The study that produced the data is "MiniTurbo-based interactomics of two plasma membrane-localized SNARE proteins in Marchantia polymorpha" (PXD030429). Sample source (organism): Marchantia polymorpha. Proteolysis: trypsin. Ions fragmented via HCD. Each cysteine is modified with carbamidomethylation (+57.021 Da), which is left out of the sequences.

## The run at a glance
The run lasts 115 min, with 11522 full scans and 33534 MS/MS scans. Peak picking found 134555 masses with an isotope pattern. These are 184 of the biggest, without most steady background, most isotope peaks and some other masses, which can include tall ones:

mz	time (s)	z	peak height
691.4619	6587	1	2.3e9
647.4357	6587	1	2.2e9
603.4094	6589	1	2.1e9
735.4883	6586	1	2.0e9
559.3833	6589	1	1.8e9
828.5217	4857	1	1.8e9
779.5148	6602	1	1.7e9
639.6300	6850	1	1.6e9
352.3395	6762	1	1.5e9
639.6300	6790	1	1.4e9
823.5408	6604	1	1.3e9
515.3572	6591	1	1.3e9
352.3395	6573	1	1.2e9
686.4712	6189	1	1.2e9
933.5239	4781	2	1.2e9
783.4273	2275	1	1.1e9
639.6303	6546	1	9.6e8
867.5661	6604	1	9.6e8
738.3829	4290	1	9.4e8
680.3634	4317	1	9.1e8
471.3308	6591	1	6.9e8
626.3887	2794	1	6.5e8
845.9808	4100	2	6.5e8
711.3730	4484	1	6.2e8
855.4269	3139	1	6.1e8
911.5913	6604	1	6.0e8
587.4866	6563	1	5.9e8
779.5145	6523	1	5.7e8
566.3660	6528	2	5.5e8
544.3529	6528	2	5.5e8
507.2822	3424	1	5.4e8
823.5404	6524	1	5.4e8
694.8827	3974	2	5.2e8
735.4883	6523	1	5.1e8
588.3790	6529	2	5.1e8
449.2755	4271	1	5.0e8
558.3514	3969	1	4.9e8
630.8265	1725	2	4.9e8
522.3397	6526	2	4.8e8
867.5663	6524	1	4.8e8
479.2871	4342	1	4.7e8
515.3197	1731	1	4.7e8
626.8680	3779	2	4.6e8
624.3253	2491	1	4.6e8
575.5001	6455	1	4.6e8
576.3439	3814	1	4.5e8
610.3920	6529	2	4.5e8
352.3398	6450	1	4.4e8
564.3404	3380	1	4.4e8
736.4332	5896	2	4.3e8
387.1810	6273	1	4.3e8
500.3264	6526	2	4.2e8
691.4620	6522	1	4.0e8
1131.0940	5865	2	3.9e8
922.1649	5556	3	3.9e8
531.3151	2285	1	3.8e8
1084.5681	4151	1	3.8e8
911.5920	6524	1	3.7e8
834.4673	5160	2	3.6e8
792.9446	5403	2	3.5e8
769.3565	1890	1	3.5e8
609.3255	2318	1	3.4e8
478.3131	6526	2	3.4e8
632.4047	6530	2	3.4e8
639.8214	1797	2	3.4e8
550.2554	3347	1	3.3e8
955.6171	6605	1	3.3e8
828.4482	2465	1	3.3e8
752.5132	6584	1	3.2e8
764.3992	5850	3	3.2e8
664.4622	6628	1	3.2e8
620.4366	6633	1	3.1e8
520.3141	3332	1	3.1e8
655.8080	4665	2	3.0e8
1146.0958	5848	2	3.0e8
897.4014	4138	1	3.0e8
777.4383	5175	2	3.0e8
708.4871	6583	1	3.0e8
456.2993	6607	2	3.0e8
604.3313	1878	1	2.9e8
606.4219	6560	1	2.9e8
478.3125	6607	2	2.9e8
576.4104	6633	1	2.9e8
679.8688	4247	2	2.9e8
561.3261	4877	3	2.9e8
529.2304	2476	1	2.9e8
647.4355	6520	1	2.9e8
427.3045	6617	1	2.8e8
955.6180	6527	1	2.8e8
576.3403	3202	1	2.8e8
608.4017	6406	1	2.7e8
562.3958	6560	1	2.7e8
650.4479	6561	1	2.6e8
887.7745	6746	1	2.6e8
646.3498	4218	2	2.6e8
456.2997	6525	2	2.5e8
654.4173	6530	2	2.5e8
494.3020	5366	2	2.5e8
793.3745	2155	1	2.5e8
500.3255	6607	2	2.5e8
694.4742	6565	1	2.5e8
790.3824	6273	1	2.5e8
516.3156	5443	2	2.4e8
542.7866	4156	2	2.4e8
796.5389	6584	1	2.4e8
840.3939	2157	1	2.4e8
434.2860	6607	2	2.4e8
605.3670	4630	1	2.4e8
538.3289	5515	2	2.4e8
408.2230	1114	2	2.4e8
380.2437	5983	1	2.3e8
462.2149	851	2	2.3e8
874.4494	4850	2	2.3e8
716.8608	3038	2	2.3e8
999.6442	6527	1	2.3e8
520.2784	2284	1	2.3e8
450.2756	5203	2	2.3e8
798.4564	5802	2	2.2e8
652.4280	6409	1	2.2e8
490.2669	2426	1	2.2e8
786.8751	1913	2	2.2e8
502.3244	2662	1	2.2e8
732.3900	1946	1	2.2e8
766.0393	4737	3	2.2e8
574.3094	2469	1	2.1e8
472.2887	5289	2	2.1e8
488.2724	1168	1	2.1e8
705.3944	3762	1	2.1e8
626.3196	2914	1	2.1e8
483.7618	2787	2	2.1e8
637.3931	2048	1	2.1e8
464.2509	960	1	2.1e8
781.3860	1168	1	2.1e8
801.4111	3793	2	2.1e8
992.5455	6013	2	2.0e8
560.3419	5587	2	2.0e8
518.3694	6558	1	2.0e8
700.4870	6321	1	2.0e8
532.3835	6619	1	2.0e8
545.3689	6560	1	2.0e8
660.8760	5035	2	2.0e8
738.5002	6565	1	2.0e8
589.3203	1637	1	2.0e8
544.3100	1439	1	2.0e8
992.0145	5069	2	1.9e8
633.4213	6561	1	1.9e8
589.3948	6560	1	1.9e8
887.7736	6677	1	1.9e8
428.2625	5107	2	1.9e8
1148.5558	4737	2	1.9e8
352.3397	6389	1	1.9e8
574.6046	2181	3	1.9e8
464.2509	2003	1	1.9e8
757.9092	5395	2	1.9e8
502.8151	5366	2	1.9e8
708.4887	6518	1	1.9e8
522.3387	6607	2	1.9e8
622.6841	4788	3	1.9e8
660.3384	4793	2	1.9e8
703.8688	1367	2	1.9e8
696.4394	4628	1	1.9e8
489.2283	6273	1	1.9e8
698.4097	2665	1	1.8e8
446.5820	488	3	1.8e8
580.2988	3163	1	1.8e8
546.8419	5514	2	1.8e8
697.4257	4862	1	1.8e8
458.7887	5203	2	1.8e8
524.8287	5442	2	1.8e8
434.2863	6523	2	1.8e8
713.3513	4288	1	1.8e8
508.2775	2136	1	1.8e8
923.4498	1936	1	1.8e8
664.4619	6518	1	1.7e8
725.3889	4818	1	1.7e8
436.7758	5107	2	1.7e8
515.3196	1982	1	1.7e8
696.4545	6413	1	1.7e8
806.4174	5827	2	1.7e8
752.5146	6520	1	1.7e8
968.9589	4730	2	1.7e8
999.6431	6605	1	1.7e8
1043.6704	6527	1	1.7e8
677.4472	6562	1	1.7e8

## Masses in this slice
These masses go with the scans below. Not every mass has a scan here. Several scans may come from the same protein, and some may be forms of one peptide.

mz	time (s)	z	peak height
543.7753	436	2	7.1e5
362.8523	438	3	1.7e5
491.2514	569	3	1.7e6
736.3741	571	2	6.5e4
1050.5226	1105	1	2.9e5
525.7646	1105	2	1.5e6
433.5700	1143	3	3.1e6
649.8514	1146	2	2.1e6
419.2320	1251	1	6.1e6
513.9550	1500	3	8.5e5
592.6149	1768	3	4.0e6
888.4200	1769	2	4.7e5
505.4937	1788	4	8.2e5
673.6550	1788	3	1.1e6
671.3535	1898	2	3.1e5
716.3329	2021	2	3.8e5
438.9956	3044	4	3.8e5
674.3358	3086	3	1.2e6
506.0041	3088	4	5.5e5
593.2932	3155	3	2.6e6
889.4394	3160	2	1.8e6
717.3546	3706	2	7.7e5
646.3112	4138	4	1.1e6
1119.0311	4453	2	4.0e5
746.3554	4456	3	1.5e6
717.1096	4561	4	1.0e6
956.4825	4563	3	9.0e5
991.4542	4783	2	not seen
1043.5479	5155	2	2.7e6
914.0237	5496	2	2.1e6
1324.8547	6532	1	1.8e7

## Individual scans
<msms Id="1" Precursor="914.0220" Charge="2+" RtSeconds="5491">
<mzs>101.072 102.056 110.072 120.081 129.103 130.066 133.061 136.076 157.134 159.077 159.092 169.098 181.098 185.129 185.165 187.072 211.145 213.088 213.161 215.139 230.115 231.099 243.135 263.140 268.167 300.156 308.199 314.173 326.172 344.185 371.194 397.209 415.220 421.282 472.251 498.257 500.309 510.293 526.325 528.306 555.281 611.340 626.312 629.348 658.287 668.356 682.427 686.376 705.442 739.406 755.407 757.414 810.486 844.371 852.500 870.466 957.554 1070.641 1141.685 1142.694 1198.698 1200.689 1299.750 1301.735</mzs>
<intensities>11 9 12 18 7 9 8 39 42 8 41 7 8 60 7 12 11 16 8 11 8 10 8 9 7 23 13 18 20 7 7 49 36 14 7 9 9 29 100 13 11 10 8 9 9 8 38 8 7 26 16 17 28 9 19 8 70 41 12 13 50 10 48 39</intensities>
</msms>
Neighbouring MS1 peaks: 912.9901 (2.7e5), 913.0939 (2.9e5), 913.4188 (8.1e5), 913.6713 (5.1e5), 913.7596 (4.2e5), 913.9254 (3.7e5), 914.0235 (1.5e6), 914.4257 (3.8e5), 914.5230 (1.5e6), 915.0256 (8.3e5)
Labelled peaks:
101.072: immonium Q
102.056: immonium E
120.081: immonium F
157.134: a2+
159.077: int TG
185.129: b2+
211.145: int PL
213.088: int ET-H2O
215.139: int TL
230.115: int TGA
231.099: int ET
243.135: int IE
308.199: int PPL
314.173: b3+
326.172: int IET-H2O
344.185: int IET
397.209: b4-H2O+
415.220: b4+
421.282: int PPLI
500.309: a5+
510.293: b5-H2O+
526.325: y5+
528.306: b5+
611.340: b6-H2O+
629.348: b6+
682.427: y6+
686.376: b7+
739.406: b8-H2O+
757.414: b8+
810.486: y7+
852.500: b16-H2O++
957.554: y8+
1070.641: y9+
1141.685: y10+
1142.694: y10+ 13C
1198.698: y11+
1299.750: y12+
1301.735: b12+
Sequences that fit:
1. AIETLTGALFQRPPLIS (high)

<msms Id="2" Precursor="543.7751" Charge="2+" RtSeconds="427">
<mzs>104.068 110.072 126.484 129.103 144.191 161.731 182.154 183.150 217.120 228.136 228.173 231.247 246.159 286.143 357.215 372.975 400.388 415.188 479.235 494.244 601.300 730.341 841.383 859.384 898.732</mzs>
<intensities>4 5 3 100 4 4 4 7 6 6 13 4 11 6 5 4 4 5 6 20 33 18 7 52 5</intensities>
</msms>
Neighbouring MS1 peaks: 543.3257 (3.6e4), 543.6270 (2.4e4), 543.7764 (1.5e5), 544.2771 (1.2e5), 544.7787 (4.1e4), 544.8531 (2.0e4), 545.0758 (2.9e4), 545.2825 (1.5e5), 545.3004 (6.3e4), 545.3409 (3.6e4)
Labelled peaks:
228.173: b2+
246.159: y2+
357.215: b3+
494.244: y8++
601.300: y5+
730.341: y6+
859.384: y7+
Sequences that fit:
1. VKEEPEEAR (high)

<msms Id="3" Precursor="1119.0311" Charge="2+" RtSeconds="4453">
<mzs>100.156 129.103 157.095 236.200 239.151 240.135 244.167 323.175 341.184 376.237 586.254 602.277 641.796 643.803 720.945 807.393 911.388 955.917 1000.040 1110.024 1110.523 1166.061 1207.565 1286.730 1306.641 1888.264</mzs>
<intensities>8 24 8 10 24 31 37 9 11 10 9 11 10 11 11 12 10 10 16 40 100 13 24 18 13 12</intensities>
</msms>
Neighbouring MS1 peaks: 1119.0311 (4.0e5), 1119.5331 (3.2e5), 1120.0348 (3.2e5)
Labelled peaks:
129.103: y1-H2O+
239.151: b2-H2O+
240.135: b2-NH3+
244.167: y2+
341.184: b3-NH3+
602.277: b5+
807.393: y7+
1110.024: precursor-H2O++
1110.523: precursor-NH3++
1207.565: y11+
1306.641: y12+
Sequences that fit:
1. QKTEDAEEVTEAVMETTTPK (fairly high)

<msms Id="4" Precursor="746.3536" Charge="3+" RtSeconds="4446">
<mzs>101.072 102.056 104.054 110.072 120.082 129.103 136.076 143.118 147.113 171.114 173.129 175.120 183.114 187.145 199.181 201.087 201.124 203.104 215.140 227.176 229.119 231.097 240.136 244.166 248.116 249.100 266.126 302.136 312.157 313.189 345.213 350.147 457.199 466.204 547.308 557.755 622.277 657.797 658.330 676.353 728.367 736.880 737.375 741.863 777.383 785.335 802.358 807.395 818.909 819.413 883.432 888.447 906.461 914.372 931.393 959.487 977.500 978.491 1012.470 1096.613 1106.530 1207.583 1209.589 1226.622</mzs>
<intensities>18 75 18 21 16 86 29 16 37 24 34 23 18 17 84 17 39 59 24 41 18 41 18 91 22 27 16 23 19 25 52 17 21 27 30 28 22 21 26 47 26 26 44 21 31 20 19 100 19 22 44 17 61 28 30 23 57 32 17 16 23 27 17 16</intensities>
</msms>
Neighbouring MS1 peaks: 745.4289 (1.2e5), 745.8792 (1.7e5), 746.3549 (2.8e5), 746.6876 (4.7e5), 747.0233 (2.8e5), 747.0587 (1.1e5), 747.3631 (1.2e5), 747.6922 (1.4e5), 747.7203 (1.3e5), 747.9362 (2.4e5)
The same neutral mass as scan 3, in a different charge state and at about the same time. The peaks in common include that scan's y2+, y7+ and y11+.
Labelled peaks:
101.072: a1+
102.056: immonium E
104.054: immonium M
129.103: y1-H2O+
143.118: int AV-CO
147.113: y1+
171.114: int AV
173.129: int VT-CO
183.114: int VT-H2O
201.087: int AE
201.124: int VT
203.104: int TT
229.119: int EV
231.097: int TE
240.136: b2-NH3+
244.166: y2+
302.136: int TEA
345.213: y3+
457.199: b8-H2O++
466.204: b8++
547.308: y5+
557.755: b10-NH3++
622.277: b11-NH3++
657.797: b12-NH3++
676.353: y6+
785.335: b7-NH3+
802.358: b7+
807.395: y7+
888.447: y8-H2O+
906.461: y8+
914.372: b8-NH3+
931.393: b8+
959.487: y9-H2O+
977.500: y9+
1012.470: b9-H2O+
1106.530: y10+
1207.583: y11+
Sequences that fit:
1. QKTEDAEEVTEAVMETTTPK (high)

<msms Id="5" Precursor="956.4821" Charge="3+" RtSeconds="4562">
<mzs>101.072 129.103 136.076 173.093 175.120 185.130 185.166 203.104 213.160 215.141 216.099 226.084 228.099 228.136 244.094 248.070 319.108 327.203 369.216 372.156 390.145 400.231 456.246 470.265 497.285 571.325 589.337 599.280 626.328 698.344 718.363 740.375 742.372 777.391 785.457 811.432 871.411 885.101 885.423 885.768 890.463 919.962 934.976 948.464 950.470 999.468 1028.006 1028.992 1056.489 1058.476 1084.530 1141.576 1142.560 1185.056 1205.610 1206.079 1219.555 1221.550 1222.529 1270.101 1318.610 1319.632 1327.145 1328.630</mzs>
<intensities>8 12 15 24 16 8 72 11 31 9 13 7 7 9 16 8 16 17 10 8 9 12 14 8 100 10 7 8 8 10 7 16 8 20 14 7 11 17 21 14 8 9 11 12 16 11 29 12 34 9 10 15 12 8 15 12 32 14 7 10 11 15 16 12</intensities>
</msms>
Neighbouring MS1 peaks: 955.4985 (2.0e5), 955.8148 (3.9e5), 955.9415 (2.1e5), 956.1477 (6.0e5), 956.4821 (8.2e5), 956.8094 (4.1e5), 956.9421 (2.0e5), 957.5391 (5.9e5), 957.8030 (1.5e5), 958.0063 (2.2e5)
Labelled peaks:
101.072: immonium Q
175.120: y1+
400.231: y3+
497.285: y4+
626.328: y5+
999.468: b18-NH3++
Sequences that fit:
1. EVLAVELSKDTDEEDNVQPKEPPQR at M+2 (low)

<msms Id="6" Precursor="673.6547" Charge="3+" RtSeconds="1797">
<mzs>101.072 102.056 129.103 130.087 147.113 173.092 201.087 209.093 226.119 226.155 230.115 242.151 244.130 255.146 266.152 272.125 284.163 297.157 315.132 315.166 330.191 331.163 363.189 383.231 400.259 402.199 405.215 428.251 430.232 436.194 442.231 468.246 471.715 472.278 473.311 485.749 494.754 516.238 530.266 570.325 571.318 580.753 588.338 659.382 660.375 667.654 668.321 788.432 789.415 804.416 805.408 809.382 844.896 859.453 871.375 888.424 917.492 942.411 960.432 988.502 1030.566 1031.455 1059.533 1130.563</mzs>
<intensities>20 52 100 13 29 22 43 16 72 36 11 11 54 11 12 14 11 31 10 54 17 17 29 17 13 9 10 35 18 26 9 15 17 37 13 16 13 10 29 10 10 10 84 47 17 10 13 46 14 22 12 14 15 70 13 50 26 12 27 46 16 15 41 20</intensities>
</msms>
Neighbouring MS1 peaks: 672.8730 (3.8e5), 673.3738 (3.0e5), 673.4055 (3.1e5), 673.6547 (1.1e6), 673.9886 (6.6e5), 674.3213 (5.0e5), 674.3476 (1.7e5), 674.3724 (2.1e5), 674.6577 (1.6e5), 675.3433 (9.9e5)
Labelled peaks:
102.056: immonium E
129.103: y1-H2O+
130.087: y1-NH3+
147.113: y1+
173.092: y3-H2O++
201.087: int AE
226.119: b2-H2O+
226.155: int PK
230.115: b5++
244.130: b2+
272.125: int AAE
330.191: y6++
331.163: b3+
363.189: y3+
402.199: b4+
430.232: y8++
436.194: b9-H2O++
442.231: int PKSE
471.715: b10-H2O++
485.749: y9-H2O++
494.754: y9++
516.238: b11++
530.266: b6+
570.325: y5-H2O+
571.318: y5-NH3+
580.753: b12++
588.338: y5+
659.382: y6+
667.654: precursor-H2O+++
809.382: y16++
844.896: y17++
859.453: y8+
871.375: b9-H2O+
888.424: y18++
942.411: b10-H2O+
960.432: b10+
988.502: y9+
1031.455: b11+
1059.533: y10+
1130.563: y11+
Sequences that fit:
1. DKSAGAEETAAEAEAPKSEK (high)

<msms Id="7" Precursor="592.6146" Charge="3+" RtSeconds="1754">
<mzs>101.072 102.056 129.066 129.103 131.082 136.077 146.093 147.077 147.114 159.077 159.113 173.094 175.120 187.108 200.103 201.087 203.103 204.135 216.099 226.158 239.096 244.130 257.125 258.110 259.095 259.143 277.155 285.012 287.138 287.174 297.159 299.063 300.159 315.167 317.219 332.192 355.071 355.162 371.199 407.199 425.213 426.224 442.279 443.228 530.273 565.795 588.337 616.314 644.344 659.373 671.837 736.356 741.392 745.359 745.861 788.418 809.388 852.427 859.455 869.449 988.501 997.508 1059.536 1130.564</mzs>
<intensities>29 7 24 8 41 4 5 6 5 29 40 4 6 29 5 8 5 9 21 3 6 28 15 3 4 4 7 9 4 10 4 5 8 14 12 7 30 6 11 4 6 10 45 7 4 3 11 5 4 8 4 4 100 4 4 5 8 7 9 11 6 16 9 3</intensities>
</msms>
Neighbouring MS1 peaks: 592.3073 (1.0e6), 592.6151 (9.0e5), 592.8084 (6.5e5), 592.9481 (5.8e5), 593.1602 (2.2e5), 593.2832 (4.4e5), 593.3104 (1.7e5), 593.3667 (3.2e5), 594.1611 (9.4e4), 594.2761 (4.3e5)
Compared with scan 6, the neutral mass is about 243.12 Da lighter. Recurring here: that scan's y1+, y5+, y6+, y8+, y9+, y10+, y11+ and y16++. Moved by the same mass: scan 6's b4+ to 159.077 (b2+ here), b6+ to 287.138 (b4+ here).
Labelled peaks:
102.056: immonium E
129.103: y1-H2O+
131.082: a2+
147.114: y1+
159.077: b2+
173.094: y3-H2O++
200.103: int AGA
216.099: b3+
244.130: int TAA
258.110: int GAE
259.143: a4+
287.138: b4+
530.273: y10++
565.795: y11++
588.337: y5+
616.314: y12++
659.373: y6+
671.837: y13-H2O++
736.356: y14-H2O++
745.359: y14++
745.861: y14++ 13C
788.418: y7+
809.388: y16++
859.455: y8+
988.501: y9+
1059.536: y10+
1130.564: y11+
Sequences that fit:
1. SAGAEETAAEAEAPKSEK (high)

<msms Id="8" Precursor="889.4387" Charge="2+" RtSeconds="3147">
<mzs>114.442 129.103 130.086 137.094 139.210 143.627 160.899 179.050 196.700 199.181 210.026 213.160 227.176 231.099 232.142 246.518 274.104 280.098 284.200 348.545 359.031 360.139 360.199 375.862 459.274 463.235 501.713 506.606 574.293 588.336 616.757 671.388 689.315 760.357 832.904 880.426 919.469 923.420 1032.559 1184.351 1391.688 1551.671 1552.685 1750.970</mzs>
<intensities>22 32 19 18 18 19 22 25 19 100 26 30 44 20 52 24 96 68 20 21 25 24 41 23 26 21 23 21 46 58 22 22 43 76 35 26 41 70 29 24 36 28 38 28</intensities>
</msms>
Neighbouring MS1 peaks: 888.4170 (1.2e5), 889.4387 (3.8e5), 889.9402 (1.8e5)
Labelled peaks:
129.103: y1-H2O+
130.086: y1-NH3+
274.104: b3+
360.139: int TEE
588.336: y5+
919.469: y8+
1032.559: y9+
1391.688: y12+
Sequences that fit:
1. SADLTEELTETPKSEK (fairly high)

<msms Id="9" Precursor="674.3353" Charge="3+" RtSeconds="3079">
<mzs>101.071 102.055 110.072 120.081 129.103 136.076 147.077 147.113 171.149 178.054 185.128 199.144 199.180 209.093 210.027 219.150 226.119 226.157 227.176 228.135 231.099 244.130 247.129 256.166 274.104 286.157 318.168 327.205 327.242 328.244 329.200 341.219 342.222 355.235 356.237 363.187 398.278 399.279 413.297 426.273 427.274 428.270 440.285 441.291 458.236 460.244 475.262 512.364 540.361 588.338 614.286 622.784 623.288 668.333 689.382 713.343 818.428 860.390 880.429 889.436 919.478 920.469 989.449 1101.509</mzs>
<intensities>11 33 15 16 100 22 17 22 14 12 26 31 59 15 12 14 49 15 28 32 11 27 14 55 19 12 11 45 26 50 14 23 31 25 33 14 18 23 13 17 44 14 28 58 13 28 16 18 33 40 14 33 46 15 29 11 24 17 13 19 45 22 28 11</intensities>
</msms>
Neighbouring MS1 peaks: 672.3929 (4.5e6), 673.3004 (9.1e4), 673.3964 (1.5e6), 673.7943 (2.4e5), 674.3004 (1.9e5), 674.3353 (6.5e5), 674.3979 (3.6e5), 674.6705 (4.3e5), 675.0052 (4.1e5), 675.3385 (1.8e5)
Labelled peaks:
102.055: immonium E
129.103: y1-H2O+
147.113: y1+
226.119: b2-H2O+
244.130: b2+
274.104: int SAD
286.157: y5-NH3++
327.205: int TPK
363.187: y3+
460.244: y8++
588.338: y5+
668.333: precursor-H2O+++
689.382: y6+
713.343: b7-H2O+
818.428: y7+
860.390: b8+
880.429: y16-H2O++
889.436: y16++
919.478: y8+
989.449: b9+
Sequences that fit:
1. DKSADLTEELTETPKSEK (high)

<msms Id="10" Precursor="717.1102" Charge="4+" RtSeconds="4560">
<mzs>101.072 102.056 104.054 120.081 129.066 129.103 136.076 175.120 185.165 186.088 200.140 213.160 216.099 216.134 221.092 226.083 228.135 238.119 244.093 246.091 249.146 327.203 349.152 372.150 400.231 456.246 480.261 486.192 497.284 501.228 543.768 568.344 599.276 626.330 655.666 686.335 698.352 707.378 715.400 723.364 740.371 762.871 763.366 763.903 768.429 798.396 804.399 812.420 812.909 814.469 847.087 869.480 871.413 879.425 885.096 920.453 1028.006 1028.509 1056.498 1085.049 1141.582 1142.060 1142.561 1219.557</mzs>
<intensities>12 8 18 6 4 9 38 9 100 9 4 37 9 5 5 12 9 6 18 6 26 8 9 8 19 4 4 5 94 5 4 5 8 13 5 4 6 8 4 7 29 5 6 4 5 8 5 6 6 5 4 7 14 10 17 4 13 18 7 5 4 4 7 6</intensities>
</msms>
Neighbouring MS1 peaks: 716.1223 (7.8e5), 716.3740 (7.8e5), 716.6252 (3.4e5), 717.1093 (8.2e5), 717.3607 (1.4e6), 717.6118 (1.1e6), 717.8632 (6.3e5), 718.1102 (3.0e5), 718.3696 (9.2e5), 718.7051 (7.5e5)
Labelled peaks:
101.072: immonium Q
102.056: a1+
175.120: y1+
249.146: y4++
400.231: y3+
480.261: y4-NH3+
497.284: y4+
626.330: y5+
1056.498: b19++
Sequences that fit:
1. EVLAVELSKDTDEEDNVQPKEPPQR (low)

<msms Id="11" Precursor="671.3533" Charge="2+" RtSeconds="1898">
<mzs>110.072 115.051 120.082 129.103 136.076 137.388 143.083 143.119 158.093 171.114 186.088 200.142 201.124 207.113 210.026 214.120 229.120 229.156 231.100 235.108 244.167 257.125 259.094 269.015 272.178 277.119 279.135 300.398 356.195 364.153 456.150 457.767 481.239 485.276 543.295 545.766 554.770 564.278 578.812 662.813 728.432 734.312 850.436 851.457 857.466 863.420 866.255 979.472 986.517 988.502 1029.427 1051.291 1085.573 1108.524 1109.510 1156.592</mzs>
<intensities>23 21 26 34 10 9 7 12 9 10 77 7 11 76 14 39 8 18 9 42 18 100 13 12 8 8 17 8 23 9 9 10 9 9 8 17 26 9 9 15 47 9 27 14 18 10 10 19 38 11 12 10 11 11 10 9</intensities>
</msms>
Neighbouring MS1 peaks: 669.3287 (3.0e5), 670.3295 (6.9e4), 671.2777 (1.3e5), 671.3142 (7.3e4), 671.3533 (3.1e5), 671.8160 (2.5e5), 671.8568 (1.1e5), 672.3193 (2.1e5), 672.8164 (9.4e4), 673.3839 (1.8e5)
Labelled peaks:
115.051: b1+
129.103: y1-H2O+
158.093: a2+
186.088: b2+
244.167: y2+
257.125: b3+
356.195: b4+
485.276: int PSTAK
543.295: y10++
578.812: y11++
728.432: y7+
857.466: y8+
986.517: y9+
1085.573: y10+
Sequences that fit:
1. (carb)-AAAVEEPSTAKPK (medium)

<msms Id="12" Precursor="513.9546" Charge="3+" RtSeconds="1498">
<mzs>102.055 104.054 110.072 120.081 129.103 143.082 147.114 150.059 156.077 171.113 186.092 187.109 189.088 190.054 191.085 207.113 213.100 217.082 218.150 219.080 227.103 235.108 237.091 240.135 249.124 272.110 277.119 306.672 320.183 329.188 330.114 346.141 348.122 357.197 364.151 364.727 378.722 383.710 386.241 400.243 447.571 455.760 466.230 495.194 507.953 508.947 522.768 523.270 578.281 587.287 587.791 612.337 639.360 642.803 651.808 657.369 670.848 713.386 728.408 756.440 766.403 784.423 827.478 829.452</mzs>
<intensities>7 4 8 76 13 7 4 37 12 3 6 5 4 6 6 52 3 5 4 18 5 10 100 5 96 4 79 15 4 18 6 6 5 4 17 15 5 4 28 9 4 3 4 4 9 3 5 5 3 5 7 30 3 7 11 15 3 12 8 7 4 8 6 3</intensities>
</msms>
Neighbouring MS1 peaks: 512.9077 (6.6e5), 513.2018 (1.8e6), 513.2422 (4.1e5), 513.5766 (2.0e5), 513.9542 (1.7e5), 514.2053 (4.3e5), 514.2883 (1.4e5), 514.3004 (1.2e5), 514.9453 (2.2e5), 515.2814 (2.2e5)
Labelled peaks:
102.055: immonium E
129.103: y1-H2O+
147.114: y1+
218.150: y2+
240.135: int PAA
306.672: y6++
320.183: b6-H2O++
329.188: b6++
357.197: y7++
378.722: b7++
383.710: y8-H2O++
386.241: y4+
455.760: b9-H2O++
466.230: int PEPAA
507.953: precursor-H2O+++
612.337: y6+
639.360: b6-H2O+
657.369: b6+
713.386: y7+
756.440: b7+
766.403: y8-H2O+
784.423: y8+
827.478: b8+
Sequences that fit:
1. RKVSADVATPEPAAK (high)

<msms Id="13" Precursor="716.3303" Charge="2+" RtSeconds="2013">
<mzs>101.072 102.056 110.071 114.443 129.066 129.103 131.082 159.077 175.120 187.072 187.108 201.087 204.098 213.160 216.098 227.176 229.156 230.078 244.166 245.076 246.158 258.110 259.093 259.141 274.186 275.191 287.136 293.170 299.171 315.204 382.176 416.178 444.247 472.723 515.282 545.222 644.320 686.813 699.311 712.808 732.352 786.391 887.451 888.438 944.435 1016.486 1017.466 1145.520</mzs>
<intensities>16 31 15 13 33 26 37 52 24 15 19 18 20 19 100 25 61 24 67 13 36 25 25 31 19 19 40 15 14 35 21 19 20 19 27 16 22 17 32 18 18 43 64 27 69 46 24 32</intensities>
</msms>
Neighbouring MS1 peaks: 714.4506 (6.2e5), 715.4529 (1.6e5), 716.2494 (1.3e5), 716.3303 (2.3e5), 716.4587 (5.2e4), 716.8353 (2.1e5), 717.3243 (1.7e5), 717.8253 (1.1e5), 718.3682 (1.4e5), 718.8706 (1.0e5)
Compared with scan 7, this peptide measures about 344.18 Da lighter. Recurring here: scan 7's b2+, b3+ and b4+. Moved by the same mass: scan 7's y5+ to 244.166 (y2+ here), y6+ to 315.204 (y3+ here), y7+ to 444.247 (y4+ here), y8+ to 515.282 (y5+ here), y9+ to 644.320 (y6+ here).
Labelled peaks:
101.072: int AG-CO
102.056: immonium E
129.066: int AG
129.103: y1-H2O+
131.082: a2+
159.077: b2+
201.087: int AE
216.098: b3+
244.166: y2+
258.110: int GAE
259.093: int EE
259.141: a4+
287.136: b4+
315.204: y3+
416.178: b5+
444.247: y4+
515.282: y5+
545.222: b6+
644.320: y6+
786.391: y8+
887.451: y9+
1016.486: y10+
1145.520: y11+
Sequences that fit:
1. SAGAEETAAEAEAPK (fairly high)

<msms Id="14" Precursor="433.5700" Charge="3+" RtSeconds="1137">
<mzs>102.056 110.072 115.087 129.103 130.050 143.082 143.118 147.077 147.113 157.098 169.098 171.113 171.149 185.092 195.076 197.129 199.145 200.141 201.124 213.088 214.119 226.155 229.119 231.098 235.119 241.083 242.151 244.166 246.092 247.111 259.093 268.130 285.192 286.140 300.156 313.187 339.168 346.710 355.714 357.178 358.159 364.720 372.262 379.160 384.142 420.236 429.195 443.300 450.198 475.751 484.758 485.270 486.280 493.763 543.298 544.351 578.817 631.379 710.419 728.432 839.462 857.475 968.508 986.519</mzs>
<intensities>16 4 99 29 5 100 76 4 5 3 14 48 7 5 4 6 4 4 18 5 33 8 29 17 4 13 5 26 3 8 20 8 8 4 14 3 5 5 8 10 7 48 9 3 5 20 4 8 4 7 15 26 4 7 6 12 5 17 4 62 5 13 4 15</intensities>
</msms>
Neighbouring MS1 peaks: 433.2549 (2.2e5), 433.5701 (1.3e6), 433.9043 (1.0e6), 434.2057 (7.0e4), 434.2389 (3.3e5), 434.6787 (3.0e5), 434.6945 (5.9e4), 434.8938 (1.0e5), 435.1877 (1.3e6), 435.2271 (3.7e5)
Labelled peaks:
102.056: immonium E
115.087: a2+
129.103: y1-H2O+
143.082: b2+
143.118: int AV-CO
147.113: y1+
157.098: int PS-CO
171.113: int AV
185.092: int PS
200.141: int AK
201.124: int VE-CO
214.119: b3+
226.155: y2-H2O+
229.119: int VE
231.098: int EE-CO
241.083: int EE-H2O
242.151: int AAV
244.166: y2+
259.093: int EE
268.130: int PST-H2O
285.192: a4+
286.140: int PST
300.156: int AVE
313.187: b4+
355.714: y7-H2O++
357.178: int PSTA
358.159: int VEE
364.720: y7++
372.262: y3+
420.236: y8-H2O++
443.300: y4+
484.758: y9-H2O++
485.270: int PSTAK
493.763: y9++
543.298: y10++
544.351: y5+
578.817: y11++
631.379: y6+
710.419: y7-H2O+
728.432: y7+
839.462: y8-H2O+
857.475: y8+
968.508: y9-H2O+
986.519: y9+
Sequences that fit:
1. AAAVEEPSTAKPK (high)

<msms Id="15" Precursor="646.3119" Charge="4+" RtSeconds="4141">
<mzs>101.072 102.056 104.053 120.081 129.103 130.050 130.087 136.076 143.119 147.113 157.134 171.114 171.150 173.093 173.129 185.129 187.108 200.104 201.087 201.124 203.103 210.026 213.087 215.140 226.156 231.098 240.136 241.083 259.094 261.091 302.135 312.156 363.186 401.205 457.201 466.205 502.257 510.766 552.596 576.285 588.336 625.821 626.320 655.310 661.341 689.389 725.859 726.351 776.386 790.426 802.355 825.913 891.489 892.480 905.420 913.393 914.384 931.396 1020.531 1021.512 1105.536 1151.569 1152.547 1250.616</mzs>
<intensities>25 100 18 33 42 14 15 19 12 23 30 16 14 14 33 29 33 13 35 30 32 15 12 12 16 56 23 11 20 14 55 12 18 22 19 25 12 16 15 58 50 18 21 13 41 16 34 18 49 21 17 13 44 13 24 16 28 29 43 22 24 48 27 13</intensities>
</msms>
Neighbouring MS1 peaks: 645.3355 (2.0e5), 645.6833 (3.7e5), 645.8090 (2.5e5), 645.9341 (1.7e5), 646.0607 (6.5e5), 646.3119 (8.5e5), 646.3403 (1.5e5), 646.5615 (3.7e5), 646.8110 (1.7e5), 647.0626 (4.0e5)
Labelled peaks:
101.072: a1+
102.056: immonium E
104.053: immonium M
129.103: y1-H2O+
130.087: y1-NH3+
143.119: int AV-CO
147.113: y1+
171.114: int AV
173.093: y3-H2O++
173.129: int VT-CO
201.087: int AE
201.124: int VT
203.103: int TT
213.087: int TE-H2O
226.156: int PK
231.098: int TE
240.136: b2-NH3+
241.083: int EE-H2O
259.094: int EE
261.091: int ME
302.135: int TEA
363.186: y3+
401.205: int VTEA
457.201: b8-H2O++
466.205: b8++
502.257: y9-NH3++
510.766: y9++
576.285: y10++
588.336: y5+
625.821: y11++
626.320: y11++ 13C
655.310: b6-H2O+
661.341: y12++
689.389: y6+
725.859: y13++
776.386: y14++
790.426: y7+
802.355: b7+
825.913: y15++
891.489: y8+
913.393: b8-H2O+
914.384: b8-NH3+
931.396: b8+
1020.531: y9+
1151.569: y10+
1250.616: y11+
Sequences that fit:
1. QKTEDAEEVTEAVMETTTPKSEK at M+1 (high)

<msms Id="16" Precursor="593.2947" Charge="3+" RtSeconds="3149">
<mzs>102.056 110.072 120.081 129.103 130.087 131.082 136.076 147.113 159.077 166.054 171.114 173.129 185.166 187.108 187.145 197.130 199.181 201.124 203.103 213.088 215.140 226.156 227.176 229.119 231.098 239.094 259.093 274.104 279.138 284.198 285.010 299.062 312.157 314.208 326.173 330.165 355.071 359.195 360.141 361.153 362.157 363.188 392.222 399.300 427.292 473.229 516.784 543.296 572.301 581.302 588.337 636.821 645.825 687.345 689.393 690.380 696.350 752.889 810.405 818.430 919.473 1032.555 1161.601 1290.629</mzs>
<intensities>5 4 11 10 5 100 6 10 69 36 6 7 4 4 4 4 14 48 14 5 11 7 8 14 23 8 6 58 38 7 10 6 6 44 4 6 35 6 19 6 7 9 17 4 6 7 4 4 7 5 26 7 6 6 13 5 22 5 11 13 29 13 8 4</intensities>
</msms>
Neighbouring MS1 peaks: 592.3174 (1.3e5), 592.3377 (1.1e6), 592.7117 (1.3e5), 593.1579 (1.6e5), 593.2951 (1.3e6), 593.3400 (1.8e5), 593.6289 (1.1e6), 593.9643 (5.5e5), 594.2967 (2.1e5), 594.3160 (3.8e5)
Same neutral mass as scan 8, at another charge and at about the same time. The peaks in common include that scan's b3+, y5+, y8+ and y9+.
Labelled peaks:
102.056: immonium E
129.103: y1-H2O+
130.087: y1-NH3+
131.082: a2+
147.113: y1+
159.077: b2+
187.145: int LT-CO
197.130: int LT-H2O
201.124: int DL-CO
203.103: int TE-CO
213.088: int TE-H2O
215.140: int LT
226.156: int PK
229.119: int DL
231.098: int TE
259.093: int EE
274.104: b3+
312.157: int DLT-H2O
330.165: int DLT
360.141: int TEE
363.188: y3+
516.784: y9++
572.301: y10-H2O++
581.302: y10++
588.337: y5+
636.821: y11-H2O++
645.825: y11++
687.345: y12-H2O++
696.350: y12++
752.889: y13++
810.405: y14++
818.430: y7+
919.473: y8+
1032.555: y9+
1161.601: y10+
Sequences that fit:
1. SADLTEELTETPKSEK (high)

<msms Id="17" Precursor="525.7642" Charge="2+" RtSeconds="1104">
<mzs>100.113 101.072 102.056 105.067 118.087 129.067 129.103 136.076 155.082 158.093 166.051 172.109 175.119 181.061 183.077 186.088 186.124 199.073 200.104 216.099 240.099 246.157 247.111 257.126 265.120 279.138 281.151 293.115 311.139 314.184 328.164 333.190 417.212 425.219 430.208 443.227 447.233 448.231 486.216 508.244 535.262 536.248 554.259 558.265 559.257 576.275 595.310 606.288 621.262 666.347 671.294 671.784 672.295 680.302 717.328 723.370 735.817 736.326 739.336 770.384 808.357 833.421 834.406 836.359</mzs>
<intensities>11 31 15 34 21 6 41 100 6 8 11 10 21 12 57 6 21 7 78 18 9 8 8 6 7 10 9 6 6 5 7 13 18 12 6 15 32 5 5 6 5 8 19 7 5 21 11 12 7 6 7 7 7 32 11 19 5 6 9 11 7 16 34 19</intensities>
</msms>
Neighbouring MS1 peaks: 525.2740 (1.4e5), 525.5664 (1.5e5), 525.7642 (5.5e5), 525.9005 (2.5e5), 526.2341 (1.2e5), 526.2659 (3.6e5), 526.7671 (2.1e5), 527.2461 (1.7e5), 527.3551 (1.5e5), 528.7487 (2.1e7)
Labelled peaks:
101.072: immonium Q
102.056: immonium E
118.087: y1+
129.067: int GA
136.076: immonium Y
158.093: int QG-CO
172.109: a2+
183.077: b2-NH3+
186.088: int QG
186.124: int GK
200.104: b2+
257.126: int QQ
265.120: int EY-CO
281.151: y2+
293.115: int EY
311.139: b3-NH3+
314.184: int GAGK
328.164: b3+
417.212: y8-H2O++
595.310: y5+
666.347: y6+
723.370: y7+
770.384: b8+
833.421: y8-H2O+
834.406: y8-NH3+
Sequences that fit:
1. AQQGAGKEYV (high)

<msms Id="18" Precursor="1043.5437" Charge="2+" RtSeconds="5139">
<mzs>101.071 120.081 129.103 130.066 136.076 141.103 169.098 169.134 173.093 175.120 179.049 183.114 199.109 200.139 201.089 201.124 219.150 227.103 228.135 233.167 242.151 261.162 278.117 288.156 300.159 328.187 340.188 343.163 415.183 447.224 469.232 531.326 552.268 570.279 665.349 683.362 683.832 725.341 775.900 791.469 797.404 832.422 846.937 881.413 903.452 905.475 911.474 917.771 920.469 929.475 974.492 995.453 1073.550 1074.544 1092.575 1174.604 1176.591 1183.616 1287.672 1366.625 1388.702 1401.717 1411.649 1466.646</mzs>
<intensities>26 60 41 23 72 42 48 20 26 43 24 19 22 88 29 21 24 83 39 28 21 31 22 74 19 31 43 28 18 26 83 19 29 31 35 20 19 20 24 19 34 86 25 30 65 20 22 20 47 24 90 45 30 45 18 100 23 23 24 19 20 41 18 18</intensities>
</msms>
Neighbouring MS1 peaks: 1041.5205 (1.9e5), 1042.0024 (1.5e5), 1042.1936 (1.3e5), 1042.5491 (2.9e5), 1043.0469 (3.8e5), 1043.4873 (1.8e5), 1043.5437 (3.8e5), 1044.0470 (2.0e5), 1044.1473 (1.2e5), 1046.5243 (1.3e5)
Labelled peaks:
175.120: y1+
201.124: a2+
242.151: int VAA
340.188: int IPE
469.232: int PELE
531.326: y5+
570.279: int PELET
683.362: int PELETI
832.422: y8+
903.452: y9+
911.474: b8+
920.469: y18-NH3++
974.492: y10+
1073.550: y11+
1074.544: y11+ 13C
1174.604: y12+
1287.672: y13+
Sequences that fit:
1. N(deam)IPELETITVAAGEDTAIAR at M+1 (low)
2. NIPELETITVAAGEDTAIAR at M+2 (low)

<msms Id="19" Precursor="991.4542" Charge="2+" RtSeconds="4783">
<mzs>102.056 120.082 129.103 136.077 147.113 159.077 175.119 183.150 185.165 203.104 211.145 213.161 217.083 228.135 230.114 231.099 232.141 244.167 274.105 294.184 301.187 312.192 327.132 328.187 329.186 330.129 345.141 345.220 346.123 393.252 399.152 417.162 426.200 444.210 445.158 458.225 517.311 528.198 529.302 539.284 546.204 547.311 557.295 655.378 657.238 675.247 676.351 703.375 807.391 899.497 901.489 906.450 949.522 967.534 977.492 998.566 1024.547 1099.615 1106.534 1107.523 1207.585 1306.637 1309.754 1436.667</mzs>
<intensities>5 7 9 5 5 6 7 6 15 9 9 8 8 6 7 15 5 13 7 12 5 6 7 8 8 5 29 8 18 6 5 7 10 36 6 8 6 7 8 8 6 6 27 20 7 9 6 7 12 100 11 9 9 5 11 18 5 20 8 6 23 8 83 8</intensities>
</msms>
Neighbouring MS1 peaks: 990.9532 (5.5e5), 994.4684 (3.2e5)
Labelled peaks:
102.056: immonium E
129.103: y1-H2O+
147.113: y1+
203.104: a2+
231.099: b2+
244.167: y2+
328.187: y3-NH3+
330.129: int AEE
345.220: y3+
346.123: b3+
399.152: b4-H2O+
417.162: b4+
445.158: int EDAE
528.198: b5-H2O+
529.302: y5-H2O+
546.204: b5+
547.311: y5+
657.238: b6-H2O+
675.247: b6+
676.351: y6+
807.391: y7+
906.450: y8+
977.492: y9+
1106.534: y10+
1207.585: y11+
1306.637: y12+
Sequences that fit:
1. TEDAEEVTEAVMETTTPK at M+1 (high)

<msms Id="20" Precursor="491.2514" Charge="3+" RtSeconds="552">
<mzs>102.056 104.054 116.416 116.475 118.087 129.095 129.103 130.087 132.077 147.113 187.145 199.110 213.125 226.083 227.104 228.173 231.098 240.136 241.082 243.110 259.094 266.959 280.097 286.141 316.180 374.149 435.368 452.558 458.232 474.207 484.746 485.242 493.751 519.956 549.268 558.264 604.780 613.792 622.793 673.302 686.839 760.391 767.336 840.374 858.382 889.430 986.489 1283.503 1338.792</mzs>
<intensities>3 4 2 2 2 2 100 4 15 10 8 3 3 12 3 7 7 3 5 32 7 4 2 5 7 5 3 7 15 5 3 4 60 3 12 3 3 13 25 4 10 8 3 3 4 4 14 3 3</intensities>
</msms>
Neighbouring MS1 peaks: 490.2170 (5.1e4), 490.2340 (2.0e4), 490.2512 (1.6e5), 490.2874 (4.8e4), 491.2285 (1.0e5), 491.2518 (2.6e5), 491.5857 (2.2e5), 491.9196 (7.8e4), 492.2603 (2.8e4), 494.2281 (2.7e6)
Relative to scan 2, this peptide measures about 385.20 Da heavier. Shared peaks include scan 2's b2+. Shifted by that mass, divided by the ion's charge: scan 2's y5+ to 986.489 (y9+ here), y8++ to 686.839 (y12++ here).
Labelled peaks:
102.056: immonium E
129.103: y1-H2O+
130.087: y1-NH3+
147.113: y1+
228.173: b2+
316.180: y6++
458.232: y12+++
484.746: y9-H2O++
485.242: precursor-H2O+++
493.751: y9++
549.268: y10-H2O++
558.264: y10++
613.792: y11-H2O++
622.793: y11++
686.839: y12++
760.391: y7+
889.430: y8+
986.489: y9+
Sequences that fit:
1. VKEEPEEARAGEK (high)

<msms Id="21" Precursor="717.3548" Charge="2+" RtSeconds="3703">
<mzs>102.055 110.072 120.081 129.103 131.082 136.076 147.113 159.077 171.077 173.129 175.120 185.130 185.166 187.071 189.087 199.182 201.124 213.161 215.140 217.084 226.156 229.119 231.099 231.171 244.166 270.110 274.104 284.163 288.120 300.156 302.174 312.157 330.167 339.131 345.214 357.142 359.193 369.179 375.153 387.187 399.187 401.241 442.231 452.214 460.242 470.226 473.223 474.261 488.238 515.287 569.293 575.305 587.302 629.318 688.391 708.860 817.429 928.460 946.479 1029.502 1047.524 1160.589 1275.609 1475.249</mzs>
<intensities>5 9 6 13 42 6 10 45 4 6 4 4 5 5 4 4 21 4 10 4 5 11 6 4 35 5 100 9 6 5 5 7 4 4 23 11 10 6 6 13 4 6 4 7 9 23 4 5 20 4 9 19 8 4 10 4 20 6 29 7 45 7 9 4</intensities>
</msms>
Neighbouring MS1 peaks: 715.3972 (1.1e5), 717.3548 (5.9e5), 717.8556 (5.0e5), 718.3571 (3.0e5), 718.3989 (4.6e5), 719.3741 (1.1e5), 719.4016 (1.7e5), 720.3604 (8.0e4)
Compared with scan 16, the neutral mass is about 344.17 Da lighter. The peaks in common include that scan's b2+, b3+ and y1+. Moved by the same mass: scan 16's y5+ to 244.166 (y2+ here), y7+ to 474.261 (y4+ here), y8+ to 575.305 (y5+ here), y9+ to 688.391 (y6+ here), y10+ to 817.429 (y7+ here).
Labelled peaks:
102.055: immonium E
129.103: y1-H2O+
131.082: a2+
147.113: y1+
159.077: b2+
187.071: int AD
201.124: int DL-CO
215.140: int LT
226.156: y2-H2O+
229.119: int DL
231.099: int TE
244.166: y2+
274.104: b3+
300.156: int ADL
312.157: int DLT-H2O
330.167: int DLT
345.214: y3+
359.193: a4+
369.179: b4-H2O+
387.187: b4+
460.242: a5+
470.226: b5-H2O+
473.223: int LTEE
474.261: y4+
488.238: b5+
575.305: y5+
629.318: y11-H2O++
688.391: y6+
817.429: y7+
928.460: y8-H2O+
946.479: y8+
1047.524: y9+
Sequences that fit:
1. SADLTEELTETPK (high)

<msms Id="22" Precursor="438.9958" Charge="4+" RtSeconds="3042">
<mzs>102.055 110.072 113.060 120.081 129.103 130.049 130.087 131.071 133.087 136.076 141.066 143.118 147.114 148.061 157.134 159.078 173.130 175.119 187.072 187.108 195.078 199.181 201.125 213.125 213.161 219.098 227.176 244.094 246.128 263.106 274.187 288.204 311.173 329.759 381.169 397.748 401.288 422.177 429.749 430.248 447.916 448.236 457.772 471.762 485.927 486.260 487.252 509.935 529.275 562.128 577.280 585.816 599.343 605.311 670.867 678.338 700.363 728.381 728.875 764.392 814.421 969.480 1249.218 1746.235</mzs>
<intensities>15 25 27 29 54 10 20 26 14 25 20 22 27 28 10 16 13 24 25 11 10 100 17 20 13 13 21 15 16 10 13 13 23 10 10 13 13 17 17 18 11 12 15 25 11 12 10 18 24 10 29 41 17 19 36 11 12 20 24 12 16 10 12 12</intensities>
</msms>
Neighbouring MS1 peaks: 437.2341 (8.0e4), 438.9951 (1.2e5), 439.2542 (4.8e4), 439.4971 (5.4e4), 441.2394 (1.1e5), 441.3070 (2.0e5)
Labelled peaks:
102.055: immonium E
129.103: y1-H2O+
130.087: y1-NH3+
147.114: y1+
199.181: a2+
227.176: b2+
244.094: int ADG
471.762: y8++
485.927: y13+++
486.260: y13+++ 13C
487.252: y4+
529.275: y9++
585.816: y10++
670.867: y12++
700.363: y6+
728.381: y13++
814.421: y7+
Sequences that fit:
1. LIADGLLDKNGRPNEK (high)

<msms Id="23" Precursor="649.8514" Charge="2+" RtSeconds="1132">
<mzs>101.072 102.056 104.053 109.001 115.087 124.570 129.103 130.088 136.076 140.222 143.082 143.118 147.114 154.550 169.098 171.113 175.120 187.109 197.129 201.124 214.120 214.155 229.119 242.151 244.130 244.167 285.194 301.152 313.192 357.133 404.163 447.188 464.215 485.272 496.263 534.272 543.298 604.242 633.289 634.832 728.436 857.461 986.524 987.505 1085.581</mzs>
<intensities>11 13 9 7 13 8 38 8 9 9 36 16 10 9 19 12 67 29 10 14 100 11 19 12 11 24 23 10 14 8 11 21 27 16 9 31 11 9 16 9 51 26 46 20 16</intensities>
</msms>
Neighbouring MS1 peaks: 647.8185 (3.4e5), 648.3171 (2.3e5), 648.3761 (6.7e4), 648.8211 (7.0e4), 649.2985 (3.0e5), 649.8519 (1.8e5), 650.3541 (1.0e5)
Same neutral mass as scan 14, at another charge and at about the same time. Shared peaks include scan 14's b3+, b4+, y1+, y2+, y7+, y8+, y9+ and y10++.
Labelled peaks:
102.056: immonium E
115.087: a2+
129.103: y1-H2O+
130.088: y1-NH3+
143.082: b2+
147.114: y1+
214.120: b3+
242.151: int AAV
244.167: y2+
285.194: a4+
313.192: b4+
485.272: int PSTAK
543.298: y10++
728.436: y7+
857.461: y8+
986.524: y9+
1085.581: y10+
Sequences that fit:
1. AAAVEEPSTAKPK (high)

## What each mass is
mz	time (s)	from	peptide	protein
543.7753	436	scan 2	VKEEPEEAR	Uncharacterized protein (A0A176W938)
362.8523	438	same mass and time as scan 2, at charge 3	VKEEPEEAR	Uncharacterized protein (A0A176W938)
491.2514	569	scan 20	VKEEPEEARAGEK	Uncharacterized protein (A0A176W938)
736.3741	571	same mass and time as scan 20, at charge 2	VKEEPEEARAGEK	Uncharacterized protein (A0A176W938)
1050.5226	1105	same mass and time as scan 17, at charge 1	AQQGAGKEYV	Uncharacterized protein (A0A176W938)
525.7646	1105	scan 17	AQQGAGKEYV	Uncharacterized protein (A0A176W938)
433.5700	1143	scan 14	AAAVEEPSTAKPK	Uncharacterized protein (A0A176W938)
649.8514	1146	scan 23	AAAVEEPSTAKPK	Uncharacterized protein (A0A176W938)
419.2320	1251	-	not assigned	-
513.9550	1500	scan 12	RKVSADVATPEPAAK	Uncharacterized protein (A0A176W938)
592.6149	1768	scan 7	SAGAEETAAEAEAPKSEK	Uncharacterized protein (A0A176W938)
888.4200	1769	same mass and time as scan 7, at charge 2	SAGAEETAAEAEAPKSEK	Uncharacterized protein (A0A176W938)
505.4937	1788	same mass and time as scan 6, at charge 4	DKSAGAEETAAEAEAPKSEK	Uncharacterized protein (A0A176W938)
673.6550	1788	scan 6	DKSAGAEETAAEAEAPKSEK	Uncharacterized protein (A0A176W938)
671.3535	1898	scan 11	(carb)-AAAVEEPSTAKPK (uncertain)	Uncharacterized protein (A0A176W938), if the peptide is right
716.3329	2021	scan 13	SAGAEETAAEAEAPK	Uncharacterized protein (A0A176W938)
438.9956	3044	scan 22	LIADGLLDKNGRPNEK	Uncharacterized protein (A0A176W938)
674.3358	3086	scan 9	DKSADLTEELTETPKSEK	Uncharacterized protein (A0A176W938)
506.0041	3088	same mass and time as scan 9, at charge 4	DKSADLTEELTETPKSEK	Uncharacterized protein (A0A176W938)
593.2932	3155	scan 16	SADLTEELTETPKSEK	Uncharacterized protein (A0A176W938)
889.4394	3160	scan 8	SADLTEELTETPKSEK	Uncharacterized protein (A0A176W938)
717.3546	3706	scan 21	SADLTEELTETPK	Uncharacterized protein (A0A176W938)
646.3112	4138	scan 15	QKTEDAEEVTEAVMETTTPKSEK at M+1	Uncharacterized protein (A0A176W938)
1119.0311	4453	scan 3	QKTEDAEEVTEAVMETTTPK	Uncharacterized protein (A0A176W938)
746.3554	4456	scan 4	QKTEDAEEVTEAVMETTTPK	Uncharacterized protein (A0A176W938)
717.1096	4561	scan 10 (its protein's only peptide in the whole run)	EVLAVELSKDTDEEDNVQPKEPPQR (uncertain)	Uncharacterized protein (A0A176WS17), if the peptide is right (rests on one peptide)
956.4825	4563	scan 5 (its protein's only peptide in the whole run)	EVLAVELSKDTDEEDNVQPKEPPQR at M+2 (uncertain)	Uncharacterized protein (A0A176WS17), if the peptide is right (rests on one peptide)
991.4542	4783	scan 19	TEDAEEVTEAVMETTTPK at M+1	Uncharacterized protein (A0A176W938)
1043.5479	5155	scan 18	N(deam)IPELETITVAAGEDTAIAR at M+1 (uncertain)	Uncharacterized protein (A0A176W938)
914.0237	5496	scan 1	AIETLTGALFQRPPLIS	Uncharacterized protein (A0A176W938)
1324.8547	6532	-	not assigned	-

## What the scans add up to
- Scans 1, 2, 3, 4, 6, 7, 8, 9, 12, 13, 14, 15, 16, 17, 18, 19, 20, 21, 22 and 23: 17 peptides of Uncharacterized protein (AXG93_4486s1110, A0A176W938). These scans cover residues 149-158, 176-192, 360-375, 383-415, 420-447, 451-473, 506-523 and 528-547 of its 557 residues. Scan 11 may belong here too.